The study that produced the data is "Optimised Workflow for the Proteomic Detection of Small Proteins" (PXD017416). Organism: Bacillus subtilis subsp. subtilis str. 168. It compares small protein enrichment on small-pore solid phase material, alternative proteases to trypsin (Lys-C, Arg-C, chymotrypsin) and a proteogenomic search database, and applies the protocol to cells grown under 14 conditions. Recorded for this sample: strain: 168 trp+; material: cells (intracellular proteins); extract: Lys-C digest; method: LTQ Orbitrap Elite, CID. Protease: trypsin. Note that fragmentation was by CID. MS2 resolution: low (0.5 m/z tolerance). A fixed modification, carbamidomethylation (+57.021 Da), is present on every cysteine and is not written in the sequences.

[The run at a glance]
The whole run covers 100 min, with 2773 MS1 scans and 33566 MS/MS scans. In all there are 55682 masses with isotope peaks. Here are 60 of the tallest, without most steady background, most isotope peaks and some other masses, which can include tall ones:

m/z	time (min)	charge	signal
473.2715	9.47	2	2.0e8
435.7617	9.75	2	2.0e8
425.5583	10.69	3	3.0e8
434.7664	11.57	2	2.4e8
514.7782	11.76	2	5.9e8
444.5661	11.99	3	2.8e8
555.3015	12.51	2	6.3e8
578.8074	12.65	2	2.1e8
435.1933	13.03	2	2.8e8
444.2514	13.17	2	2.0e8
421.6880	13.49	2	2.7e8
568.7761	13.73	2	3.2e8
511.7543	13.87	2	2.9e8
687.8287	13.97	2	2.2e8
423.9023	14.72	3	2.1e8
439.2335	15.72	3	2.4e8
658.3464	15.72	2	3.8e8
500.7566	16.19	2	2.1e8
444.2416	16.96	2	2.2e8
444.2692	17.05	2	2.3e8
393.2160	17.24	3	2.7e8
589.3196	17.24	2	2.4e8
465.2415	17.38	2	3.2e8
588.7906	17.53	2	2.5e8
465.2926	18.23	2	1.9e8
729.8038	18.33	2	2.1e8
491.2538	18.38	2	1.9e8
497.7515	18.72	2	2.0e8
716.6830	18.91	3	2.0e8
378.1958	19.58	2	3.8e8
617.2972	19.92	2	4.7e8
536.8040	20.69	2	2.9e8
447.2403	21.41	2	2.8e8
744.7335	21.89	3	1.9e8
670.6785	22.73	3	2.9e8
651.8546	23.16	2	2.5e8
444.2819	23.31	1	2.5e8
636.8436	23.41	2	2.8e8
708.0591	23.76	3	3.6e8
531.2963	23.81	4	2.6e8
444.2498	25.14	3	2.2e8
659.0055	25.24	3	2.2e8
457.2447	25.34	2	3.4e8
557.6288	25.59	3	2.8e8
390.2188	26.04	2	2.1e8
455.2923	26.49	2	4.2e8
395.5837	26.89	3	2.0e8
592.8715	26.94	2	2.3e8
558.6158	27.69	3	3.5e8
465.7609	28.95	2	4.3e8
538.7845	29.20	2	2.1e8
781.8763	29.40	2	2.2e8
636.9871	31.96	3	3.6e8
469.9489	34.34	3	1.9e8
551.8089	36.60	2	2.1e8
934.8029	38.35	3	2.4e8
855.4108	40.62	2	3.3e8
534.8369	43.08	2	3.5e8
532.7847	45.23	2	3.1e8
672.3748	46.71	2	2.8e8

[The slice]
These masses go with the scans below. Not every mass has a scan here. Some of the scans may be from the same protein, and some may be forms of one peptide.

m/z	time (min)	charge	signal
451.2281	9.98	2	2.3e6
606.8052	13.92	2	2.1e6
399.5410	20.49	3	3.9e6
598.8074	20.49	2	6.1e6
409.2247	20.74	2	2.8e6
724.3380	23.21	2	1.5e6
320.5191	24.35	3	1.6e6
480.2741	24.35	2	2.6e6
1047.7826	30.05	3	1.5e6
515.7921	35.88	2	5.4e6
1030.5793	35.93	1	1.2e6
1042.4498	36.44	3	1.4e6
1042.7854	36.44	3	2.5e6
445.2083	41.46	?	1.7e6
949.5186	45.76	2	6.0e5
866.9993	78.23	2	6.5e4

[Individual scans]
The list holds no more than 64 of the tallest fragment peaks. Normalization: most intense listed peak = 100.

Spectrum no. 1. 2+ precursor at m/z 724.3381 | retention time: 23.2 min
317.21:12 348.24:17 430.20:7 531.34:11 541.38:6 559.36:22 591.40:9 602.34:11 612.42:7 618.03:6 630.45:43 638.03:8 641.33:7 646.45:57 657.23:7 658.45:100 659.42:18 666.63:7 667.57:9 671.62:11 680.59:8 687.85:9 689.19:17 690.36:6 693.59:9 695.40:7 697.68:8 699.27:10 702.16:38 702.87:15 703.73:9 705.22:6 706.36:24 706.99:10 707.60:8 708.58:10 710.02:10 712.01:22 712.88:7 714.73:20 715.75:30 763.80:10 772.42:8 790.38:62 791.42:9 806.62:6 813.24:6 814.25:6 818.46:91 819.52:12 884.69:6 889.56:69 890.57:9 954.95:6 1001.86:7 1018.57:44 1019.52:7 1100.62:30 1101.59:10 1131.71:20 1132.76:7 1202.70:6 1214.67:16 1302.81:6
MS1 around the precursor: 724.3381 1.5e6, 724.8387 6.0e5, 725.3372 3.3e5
Assignments:
  317.21 b3+
  348.24 y3+
  531.34 a5+
  541.38 b5-H2O+
  559.36 b5+
  612.42 b6-H2O+
  630.45 b6+
  641.33 y6-NH3+
  646.45 y11++
  658.45 y6+
  659.42 y6+ 13C
  715.75 precursor-H2O++
  772.42 b7-H2O+
  790.38 b7+
  791.42 b7+ 13C
  818.46 y7+
  819.52 y7+ 13C
  889.56 y8+
  890.57 y8+ 13C
  1018.57 y9+
  1019.52 y9+ 13C
  1100.62 b10+
  1101.59 b10+ 13C
  1131.71 y10+
  1132.76 y10+ 13C
  1214.67 b11+
Possible sequences:
1) GVCLEACPNVNSK (0.99)
Source protein: Succinate dehydrogenase iron-sulfur subunit (sdhB, P08066)

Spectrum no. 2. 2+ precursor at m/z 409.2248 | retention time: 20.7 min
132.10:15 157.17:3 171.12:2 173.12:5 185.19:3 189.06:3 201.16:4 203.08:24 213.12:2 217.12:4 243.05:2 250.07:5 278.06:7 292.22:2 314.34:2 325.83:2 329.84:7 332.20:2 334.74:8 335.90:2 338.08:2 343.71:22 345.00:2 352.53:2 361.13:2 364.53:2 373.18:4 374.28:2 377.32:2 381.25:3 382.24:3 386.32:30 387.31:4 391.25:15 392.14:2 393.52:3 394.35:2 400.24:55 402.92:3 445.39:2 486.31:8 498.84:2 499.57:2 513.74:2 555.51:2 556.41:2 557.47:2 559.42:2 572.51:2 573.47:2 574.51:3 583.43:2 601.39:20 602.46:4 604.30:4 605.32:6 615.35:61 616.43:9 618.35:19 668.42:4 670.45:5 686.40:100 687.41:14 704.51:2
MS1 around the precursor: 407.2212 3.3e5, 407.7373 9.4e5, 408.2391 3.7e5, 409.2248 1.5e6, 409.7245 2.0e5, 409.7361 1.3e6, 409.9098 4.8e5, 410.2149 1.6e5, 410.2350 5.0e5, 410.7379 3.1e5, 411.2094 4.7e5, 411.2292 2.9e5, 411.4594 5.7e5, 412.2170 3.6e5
Assignments:
  132.10 y1+
  185.19 y2-H2O+
  189.06 a2+
  203.08 y2+
  217.12 b2+
  332.20 y3+
  334.74 b6-H2O++
  343.71 b6++
  373.18 b3+
  400.24 precursor-H2O++
  445.39 y4+
  486.31 b4+
  601.39 y5+
  602.46 y5+ 13C
  615.35 b5+
  616.43 b5+ 13C
  668.42 b6-H2O+
  686.40 b6+
  687.41 b6+ 13C
Possible sequences:
1) SERLEAL (0.98)
Source protein: Succinate dehydrogenase iron-sulfur subunit (sdhB, P08066) (or a close relative)

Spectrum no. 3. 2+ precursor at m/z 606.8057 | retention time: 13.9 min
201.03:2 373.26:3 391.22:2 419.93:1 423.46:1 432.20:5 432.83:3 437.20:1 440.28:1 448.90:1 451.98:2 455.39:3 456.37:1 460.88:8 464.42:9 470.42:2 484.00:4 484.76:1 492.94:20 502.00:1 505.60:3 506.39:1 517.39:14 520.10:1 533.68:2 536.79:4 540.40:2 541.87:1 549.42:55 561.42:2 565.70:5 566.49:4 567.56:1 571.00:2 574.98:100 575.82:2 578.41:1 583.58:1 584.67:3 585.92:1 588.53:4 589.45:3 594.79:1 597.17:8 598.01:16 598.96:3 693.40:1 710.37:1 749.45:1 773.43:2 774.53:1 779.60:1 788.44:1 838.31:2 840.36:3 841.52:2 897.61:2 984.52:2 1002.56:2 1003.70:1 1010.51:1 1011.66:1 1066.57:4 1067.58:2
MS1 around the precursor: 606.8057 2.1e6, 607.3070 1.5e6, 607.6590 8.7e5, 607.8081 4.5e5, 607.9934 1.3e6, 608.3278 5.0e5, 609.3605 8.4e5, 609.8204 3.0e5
Assignments:
  201.03 a2+
  373.26 y3+
  455.39 y8-H2O++
  464.42 y8++
  492.94 y9++
  549.42 y10++
  598.01 precursor-H2O++
  840.36 b8+
  841.52 b8+ 13C
  1066.57 b10+
  1067.58 b10+ 13C
Possible sequences:
1) DLGPGPRM(ox)PEK (0.99)
Source protein: Succinate dehydrogenase iron-sulfur subunit (sdhB, P08066)

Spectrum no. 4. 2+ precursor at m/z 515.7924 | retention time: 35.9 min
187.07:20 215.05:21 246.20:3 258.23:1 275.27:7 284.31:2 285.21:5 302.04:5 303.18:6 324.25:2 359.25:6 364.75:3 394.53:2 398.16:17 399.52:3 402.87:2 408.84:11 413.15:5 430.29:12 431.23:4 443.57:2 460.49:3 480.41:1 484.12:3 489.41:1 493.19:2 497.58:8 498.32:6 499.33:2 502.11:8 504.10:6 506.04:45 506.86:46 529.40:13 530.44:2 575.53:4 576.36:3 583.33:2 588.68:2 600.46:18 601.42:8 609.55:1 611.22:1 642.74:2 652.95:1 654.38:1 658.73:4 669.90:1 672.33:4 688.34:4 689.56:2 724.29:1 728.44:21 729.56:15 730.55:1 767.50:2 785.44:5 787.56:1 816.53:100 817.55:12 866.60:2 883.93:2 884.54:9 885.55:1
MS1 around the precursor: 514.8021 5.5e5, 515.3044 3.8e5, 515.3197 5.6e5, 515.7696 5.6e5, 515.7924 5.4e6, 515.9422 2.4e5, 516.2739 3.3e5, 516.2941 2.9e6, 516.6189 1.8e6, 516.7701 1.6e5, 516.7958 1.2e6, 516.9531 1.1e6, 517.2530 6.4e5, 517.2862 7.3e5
Assignments:
  187.07 a2+
  215.05 b2+
  246.20 y2+
  302.04 b3+
  359.25 y3+
  408.84 y8++
  413.15 b4-H2O+
  430.29 y4+
  431.23 b4+
  502.11 b5+
  506.86 precursor-H2O++
  529.40 y5+
  530.44 y5+ 13C
  600.46 y6+
  601.42 y6+ 13C
  672.33 b7+
  785.44 b8+
  816.53 y8+
  817.55 y8+ 13C
  884.54 b9+
  885.55 b9+ 13C
Possible sequences:
1) DVSEAVALVK (0.99)
Source protein: Large ribosomal subunit protein uL1 (rplA, Q06797)

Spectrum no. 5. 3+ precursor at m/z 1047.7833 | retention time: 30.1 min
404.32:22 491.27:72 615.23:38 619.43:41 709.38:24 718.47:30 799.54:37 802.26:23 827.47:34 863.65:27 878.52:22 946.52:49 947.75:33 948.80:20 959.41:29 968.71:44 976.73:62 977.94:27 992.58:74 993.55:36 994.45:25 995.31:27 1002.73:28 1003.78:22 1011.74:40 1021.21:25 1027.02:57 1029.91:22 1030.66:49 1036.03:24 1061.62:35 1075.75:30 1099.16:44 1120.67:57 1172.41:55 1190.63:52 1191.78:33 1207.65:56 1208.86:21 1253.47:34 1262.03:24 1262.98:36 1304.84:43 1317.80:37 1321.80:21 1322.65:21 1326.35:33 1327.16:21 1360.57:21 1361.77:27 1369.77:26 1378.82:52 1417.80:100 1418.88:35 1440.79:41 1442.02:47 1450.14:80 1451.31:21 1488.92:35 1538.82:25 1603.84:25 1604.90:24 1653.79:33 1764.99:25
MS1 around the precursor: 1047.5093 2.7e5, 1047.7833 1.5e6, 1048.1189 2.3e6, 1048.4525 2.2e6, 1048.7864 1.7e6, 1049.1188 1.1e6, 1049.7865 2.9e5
Assignments:
  404.32 y3+
  491.27 y4+
  619.43 y5+
  709.38 b13++
  718.47 y6+
  799.54 b7+
  802.26 b15++
  827.47 y14++
  878.52 y7+
  946.52 b8+
  976.73 y18++
  992.58 y8+
  993.55 y8+ 13C
  1002.73 b19-H2O++
  1011.74 b19++
  1061.62 b9+
  1075.75 b20++
  1120.67 y9+
  1172.41 y21++
  1190.63 b10+
  1191.78 b10+ 13C
  1207.65 y10+
  1262.03 b23++
  1304.84 b12+
  1321.80 y11+
  1322.65 y11+ 13C
  1326.35 b24++
  1369.77 b25++
  1378.82 y12+
  1417.80 b13+
  1418.88 b13+ 13C
  1488.92 b14+
  1538.82 y13+
  1603.84 b15+
  1604.90 b15+ 13C
  1653.79 y14+
Possible sequences:
1) SERLEALM(ox)DEGGLADCGNSQNCVQSCPK (0.99)
Source protein: Succinate dehydrogenase iron-sulfur subunit (sdhB, P08066)

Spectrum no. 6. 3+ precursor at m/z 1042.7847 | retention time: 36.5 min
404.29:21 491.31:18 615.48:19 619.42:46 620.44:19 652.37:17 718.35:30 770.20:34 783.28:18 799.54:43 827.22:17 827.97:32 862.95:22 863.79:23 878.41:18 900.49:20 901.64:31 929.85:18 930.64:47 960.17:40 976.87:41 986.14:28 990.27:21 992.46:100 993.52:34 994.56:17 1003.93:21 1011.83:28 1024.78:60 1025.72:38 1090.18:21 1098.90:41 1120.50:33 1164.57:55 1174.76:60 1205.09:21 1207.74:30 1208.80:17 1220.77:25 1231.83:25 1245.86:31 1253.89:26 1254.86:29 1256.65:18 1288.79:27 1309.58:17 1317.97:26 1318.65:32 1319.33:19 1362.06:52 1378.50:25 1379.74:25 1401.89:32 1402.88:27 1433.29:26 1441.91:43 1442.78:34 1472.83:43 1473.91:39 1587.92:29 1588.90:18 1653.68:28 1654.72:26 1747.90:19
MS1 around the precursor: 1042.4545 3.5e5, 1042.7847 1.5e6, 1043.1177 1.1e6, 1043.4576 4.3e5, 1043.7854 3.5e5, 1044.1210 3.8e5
Compared with scan 5, the neutral mass is about 15.00 Da lighter. Shared peaks include scan 5's y5+, y6+, y7+, y8+, y9+, y10+, y14++ and y18++. Shifted by that mass, divided by the ion's charge: scan 5's b19++ to 1003.93, b23++ to 1254.86, b24++ to 1318.65, b25++ to 1362.06, y21++ to 1164.57.
Assignments:
  404.29 y3+
  491.31 y4+
  615.48 b5+
  619.42 y5+
  620.44 y5+ 13C
  718.35 y6+
  799.54 b7+
  827.97 y14++
  863.79 y15++
  878.41 y7+
  930.64 b8+
  976.87 y18++
  992.46 y8+
  993.52 y8+ 13C
  1003.93 b19++
  1090.18 y20-H2O++
  1098.90 y20++
  1120.50 y9+
  1164.57 y21++
  1174.76 b10+
  1205.09 b22++
  1207.74 y10+
  1208.80 y10+ 13C
  1231.83 b11+
  1245.86 b23-H2O++
  1254.86 b23++
  1256.65 y23++
  1288.79 b12+
  1309.58 b24-H2O++
  1318.65 b24++
  1362.06 b25++
  1379.74 y12+
  1401.89 b13+
  1402.88 b13+ 13C
  1433.29 b26-H2O++
  1472.83 b14+
  1473.91 b14+ 13C
  1587.92 b15+
  1588.90 b15+ 13C
  1747.90 b16+
Possible sequences:
1) SERLEALMDEGGLADCGN(deam)SQNCVQSCPK (0.80)
2) SERLEALMDEGGLADCGNSQNCVQSCPK isolated at M+1 (0.05)
Source protein: Succinate dehydrogenase iron-sulfur subunit (sdhB, P08066)

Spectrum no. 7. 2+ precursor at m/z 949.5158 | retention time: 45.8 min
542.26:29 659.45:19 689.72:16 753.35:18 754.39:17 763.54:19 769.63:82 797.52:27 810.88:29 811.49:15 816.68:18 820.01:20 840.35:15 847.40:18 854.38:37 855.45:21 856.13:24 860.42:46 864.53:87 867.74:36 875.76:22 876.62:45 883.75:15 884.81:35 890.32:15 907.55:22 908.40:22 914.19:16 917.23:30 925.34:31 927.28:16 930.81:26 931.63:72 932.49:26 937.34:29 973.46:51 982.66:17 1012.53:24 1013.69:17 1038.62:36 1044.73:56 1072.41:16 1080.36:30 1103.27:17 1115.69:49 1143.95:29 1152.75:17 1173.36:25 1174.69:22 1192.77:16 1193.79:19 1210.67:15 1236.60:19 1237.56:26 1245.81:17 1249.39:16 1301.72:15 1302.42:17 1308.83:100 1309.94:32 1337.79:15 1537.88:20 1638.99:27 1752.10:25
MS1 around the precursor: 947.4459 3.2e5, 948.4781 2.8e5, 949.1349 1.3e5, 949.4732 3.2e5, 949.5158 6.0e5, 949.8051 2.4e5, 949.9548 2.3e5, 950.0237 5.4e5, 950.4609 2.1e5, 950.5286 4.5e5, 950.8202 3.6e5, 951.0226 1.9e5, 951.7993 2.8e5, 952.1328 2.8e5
Assignments:
  854.38 b9+
  855.45 b9+ 13C
  860.42 y7+
  864.53 y16++
  876.62 b17++
  907.55 b10-H2O+
  925.34 b10+
  973.46 y8+
  1038.62 b11+
  1044.73 y9+
  1115.69 y10+
  1152.75 b12+
  1210.67 y11-H2O+
  1308.83 b13+
  1309.94 b13+ 13C
  1638.99 b16+
  1752.10 b17+
Possible sequences:
1) GIPLTTSIAALNRDTNLQ (0.99)
Source protein: Succinate dehydrogenase iron-sulfur subunit (sdhB, P08066)

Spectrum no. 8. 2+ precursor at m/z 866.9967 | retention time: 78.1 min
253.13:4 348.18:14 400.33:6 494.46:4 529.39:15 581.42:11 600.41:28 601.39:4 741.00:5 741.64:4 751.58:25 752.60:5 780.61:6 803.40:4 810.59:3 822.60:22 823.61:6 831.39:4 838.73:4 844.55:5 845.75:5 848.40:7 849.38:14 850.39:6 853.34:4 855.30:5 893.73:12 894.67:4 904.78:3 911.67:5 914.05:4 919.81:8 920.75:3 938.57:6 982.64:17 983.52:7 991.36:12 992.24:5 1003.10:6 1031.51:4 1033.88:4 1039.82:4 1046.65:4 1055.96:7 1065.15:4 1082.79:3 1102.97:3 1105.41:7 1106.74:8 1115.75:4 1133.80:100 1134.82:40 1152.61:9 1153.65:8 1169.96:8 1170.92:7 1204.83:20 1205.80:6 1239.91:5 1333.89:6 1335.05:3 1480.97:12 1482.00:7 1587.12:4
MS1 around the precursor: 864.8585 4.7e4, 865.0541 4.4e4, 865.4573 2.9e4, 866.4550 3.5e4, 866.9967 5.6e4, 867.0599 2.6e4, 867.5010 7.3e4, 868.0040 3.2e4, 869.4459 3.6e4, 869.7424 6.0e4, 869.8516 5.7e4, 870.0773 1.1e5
Assignments:
  400.33 b3+
  494.46 y4+
  529.39 b4+
  581.42 y5+
  600.41 b5+
  601.39 b5+ 13C
  741.00 y14++
  751.58 y7+
  752.60 y7+ 13C
  780.61 b7-H2O+
  822.60 y8+
  823.61 y8+ 13C
  893.73 b8-H2O+
  894.67 b8-H2O+ 13C
  911.67 b8+
  982.64 b9+
  983.52 b9+ 13C
  1039.82 b10+
  1115.75 y11-H2O+
  1133.80 y11+
  1134.82 y11+ 13C
  1152.61 b11+
  1153.65 b11+ 13C
  1204.83 y12+
  1205.80 y12+ 13C
  1239.91 b12+
  1333.89 y13+
  1335.05 y13+ 13C
  1480.97 y14+
  1482.00 y14+ 13C
  1587.12 b15+
Possible sequences:
1) (+26)-LLFEAPTIAGISAYLK (0.85)
Source protein: Surfactin synthase subunit 3 (srfAC, Q08787)

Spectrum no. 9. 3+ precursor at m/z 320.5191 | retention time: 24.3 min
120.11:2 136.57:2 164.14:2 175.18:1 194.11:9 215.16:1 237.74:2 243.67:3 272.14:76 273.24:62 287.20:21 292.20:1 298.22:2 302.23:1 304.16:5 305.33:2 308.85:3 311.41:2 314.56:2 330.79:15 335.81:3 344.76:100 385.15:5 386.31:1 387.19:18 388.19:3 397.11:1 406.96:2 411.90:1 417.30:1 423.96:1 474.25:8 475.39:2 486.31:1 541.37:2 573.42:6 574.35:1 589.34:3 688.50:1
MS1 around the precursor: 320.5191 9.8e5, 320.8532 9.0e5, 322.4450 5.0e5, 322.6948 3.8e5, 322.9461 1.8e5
Assignments:
  136.57 y2++
  194.11 y3++
  243.67 y4++
  272.14 y2+
  287.20 b5++
  304.16 b2+
  335.81 b6-H2O++
  344.76 b6++
  387.19 y3+
  388.19 y3+ 13C
  406.96 y7++
  474.25 b4+
  475.39 b4+ 13C
  573.42 b5+
  574.35 b5+ 13C
Possible sequences:
1) FRLGVDPR (0.99)
Source protein: Large ribosomal subunit protein uL1 (rplA, Q06797)

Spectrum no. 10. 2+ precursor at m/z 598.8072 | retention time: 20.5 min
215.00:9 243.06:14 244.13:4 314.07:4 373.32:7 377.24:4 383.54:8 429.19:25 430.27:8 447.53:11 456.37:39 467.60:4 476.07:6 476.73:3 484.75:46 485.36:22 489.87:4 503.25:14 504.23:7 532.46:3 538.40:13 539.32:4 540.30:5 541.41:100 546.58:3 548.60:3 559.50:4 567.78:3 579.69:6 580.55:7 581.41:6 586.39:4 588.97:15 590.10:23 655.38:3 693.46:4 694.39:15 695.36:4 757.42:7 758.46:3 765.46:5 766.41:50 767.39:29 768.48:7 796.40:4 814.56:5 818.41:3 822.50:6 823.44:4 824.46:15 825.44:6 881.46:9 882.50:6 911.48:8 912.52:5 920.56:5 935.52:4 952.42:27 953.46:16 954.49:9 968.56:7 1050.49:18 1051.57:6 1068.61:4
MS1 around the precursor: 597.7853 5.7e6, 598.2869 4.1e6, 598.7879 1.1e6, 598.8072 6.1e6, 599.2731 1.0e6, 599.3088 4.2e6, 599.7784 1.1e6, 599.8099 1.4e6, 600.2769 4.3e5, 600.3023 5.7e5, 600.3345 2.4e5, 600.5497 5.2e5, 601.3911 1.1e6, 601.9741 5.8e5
Against scan 3, the neutral mass is about 16.00 Da lighter. Recurring here: scan 3's y3+. Moved by the same mass, divided by the ion's charge: that scan's b8+ to 824.46, b10+ to 1050.49, y8++ to 456.37, y9++ to 484.75, y10++ to 541.41.
Assignments:
  373.32 y3+
  456.37 y8++
  484.75 y9++
  504.23 y4+
  541.41 y10++
  590.10 precursor-H2O++
  693.46 b7+
  757.42 y6+
  758.46 y6+ 13C
  814.56 y7+
  824.46 b8+
  825.44 b8+ 13C
  911.48 y8+
  912.52 y8+ 13C
  968.56 y9+
  1050.49 b10+
  1051.57 b10+ 13C
Possible sequences:
1) DLGPGPRMPEK (0.99)
Source protein: Succinate dehydrogenase iron-sulfur subunit (sdhB, P08066)

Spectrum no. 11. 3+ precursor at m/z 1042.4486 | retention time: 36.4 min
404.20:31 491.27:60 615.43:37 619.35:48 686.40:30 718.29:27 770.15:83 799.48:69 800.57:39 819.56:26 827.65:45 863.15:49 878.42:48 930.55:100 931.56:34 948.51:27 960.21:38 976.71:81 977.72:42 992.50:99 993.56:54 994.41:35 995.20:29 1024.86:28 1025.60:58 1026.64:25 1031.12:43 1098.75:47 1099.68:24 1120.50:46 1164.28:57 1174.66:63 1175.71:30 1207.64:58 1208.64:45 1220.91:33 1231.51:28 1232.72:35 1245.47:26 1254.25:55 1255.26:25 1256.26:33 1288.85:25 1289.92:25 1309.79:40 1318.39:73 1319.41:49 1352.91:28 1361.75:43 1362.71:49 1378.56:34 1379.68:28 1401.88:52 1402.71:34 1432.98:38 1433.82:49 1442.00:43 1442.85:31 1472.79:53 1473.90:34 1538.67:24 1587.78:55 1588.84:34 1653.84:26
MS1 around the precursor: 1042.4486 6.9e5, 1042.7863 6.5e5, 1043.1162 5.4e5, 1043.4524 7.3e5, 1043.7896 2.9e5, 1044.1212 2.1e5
Compared with scan 5, this peptide measures about 16.00 Da lighter. Shared peaks include scan 5's y8+, y9+, y10+, y12+, y13+, y14+, y14++ and y18++. Shifted by that mass: scan 5's b8+ to 930.55, b10+ to 1174.66, b13+ to 1401.88, b14+ to 1472.79, b15+ to 1587.78.
Assignments:
  404.20 y3+
  491.27 y4+
  615.43 b5+
  619.35 y5+
  686.40 b6+
  718.29 y6+
  799.48 b7+
  800.57 b7+ 13C
  827.65 y14++
  863.15 y15++
  878.42 y7+
  930.55 b8+
  931.56 b8+ 13C
  960.21 b18++
  976.71 y18++
  992.50 y8+
  993.56 y8+ 13C
  1098.75 y20++
  1120.50 y9+
  1164.28 y21++
  1174.66 b10+
  1175.71 b10+ 13C
  1207.64 y10+
  1208.64 y10+ 13C
  1220.91 y22++
  1231.51 b11+
  1245.47 b23-H2O++ or b23-NH3++
  1254.25 b23++
  1256.26 y23++
  1318.39 b24++
  1352.91 b25-H2O++
  1361.75 b25++
  1378.56 y12+
  1379.68 y12+ 13C
  1401.88 b13+
  1402.71 b13+ 13C
  1442.00 b26++
  1472.79 b14+
  1473.90 b14+ 13C
  1538.67 y13+
  1587.78 b15+
  1588.84 b15+ 13C
  1653.84 y14+
Possible sequences:
1) SERLEALMDEGGLADCGNSQNCVQSCPK (0.99)
Source protein: Succinate dehydrogenase iron-sulfur subunit (sdhB, P08066)

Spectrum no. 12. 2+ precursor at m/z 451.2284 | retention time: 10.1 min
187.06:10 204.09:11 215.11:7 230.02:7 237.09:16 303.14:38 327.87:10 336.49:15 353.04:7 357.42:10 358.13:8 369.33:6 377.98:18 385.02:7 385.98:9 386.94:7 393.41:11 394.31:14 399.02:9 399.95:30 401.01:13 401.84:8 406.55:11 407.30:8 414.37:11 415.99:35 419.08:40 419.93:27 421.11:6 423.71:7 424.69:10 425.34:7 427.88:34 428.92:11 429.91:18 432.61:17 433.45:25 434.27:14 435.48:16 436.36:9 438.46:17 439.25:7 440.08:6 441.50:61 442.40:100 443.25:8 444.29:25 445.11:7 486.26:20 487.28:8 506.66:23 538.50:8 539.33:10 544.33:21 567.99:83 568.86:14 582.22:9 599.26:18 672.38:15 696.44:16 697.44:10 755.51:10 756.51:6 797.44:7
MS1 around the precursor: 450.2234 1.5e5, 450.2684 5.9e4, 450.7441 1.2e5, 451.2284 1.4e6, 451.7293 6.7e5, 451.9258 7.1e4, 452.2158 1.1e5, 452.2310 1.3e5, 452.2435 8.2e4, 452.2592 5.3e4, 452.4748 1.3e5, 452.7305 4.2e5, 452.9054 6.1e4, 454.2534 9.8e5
Assignments:
  230.02 b2+
  303.14 y3+
  358.13 b3+
  394.31 y7++
  442.40 precursor-H2O++
  486.26 b4+
  487.28 b4+ 13C
  544.33 y5+
  582.22 b5-NH3+
  599.26 b5+
  672.38 y6+
  755.51 b6+
  756.51 b6+ 13C
Possible sequences:
1) NDQQIRGA (0.99)
Source protein: Large ribosomal subunit protein uL1 (rplA, Q06797)

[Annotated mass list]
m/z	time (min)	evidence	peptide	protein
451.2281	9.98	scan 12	NDQQIRGA	rplA
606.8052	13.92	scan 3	DLGPGPRM(ox)PEK	sdhB
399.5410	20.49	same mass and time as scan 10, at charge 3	DLGPGPRMPEK	sdhB
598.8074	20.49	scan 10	DLGPGPRMPEK	sdhB
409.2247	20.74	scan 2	SERLEAL	sdhB (or a close relative)
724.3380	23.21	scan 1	GVCLEACPNVNSK	sdhB
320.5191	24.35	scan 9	FRLGVDPR	rplA
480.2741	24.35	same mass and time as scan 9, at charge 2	FRLGVDPR	rplA
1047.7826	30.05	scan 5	SERLEALM(ox)DEGGLADCGNSQNCVQSCPK	sdhB
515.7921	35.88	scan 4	DVSEAVALVK	rplA
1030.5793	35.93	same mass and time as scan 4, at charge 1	DVSEAVALVK	rplA
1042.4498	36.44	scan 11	SERLEALMDEGGLADCGNSQNCVQSCPK	sdhB
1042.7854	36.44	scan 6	SERLEALMDEGGLADCGN(deam)SQNCVQSCPK (uncertain)	sdhB
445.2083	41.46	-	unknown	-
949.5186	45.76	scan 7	GIPLTTSIAALNRDTNLQ	sdhB
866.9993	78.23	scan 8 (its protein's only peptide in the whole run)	(+26)-LLFEAPTIAGISAYLK	srfAC (rests on one peptide)

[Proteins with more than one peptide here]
- Scans 1, 2, 3, 5, 6, 7, 10 and 11: 5 peptides of Succinate dehydrogenase iron-sulfur subunit (sdhB, P08066). These scans cover residues 134-144, 159-171 and 197-242 of its 253 residues. 1 of the peptides could also come from a close relative.
- Scans 4, 9 and 12: 3 peptides of Large ribosomal subunit protein uL1 (rplA, Q06797). These scans cover residues 22-31, 46-53 and 55-62 of its 232 residues.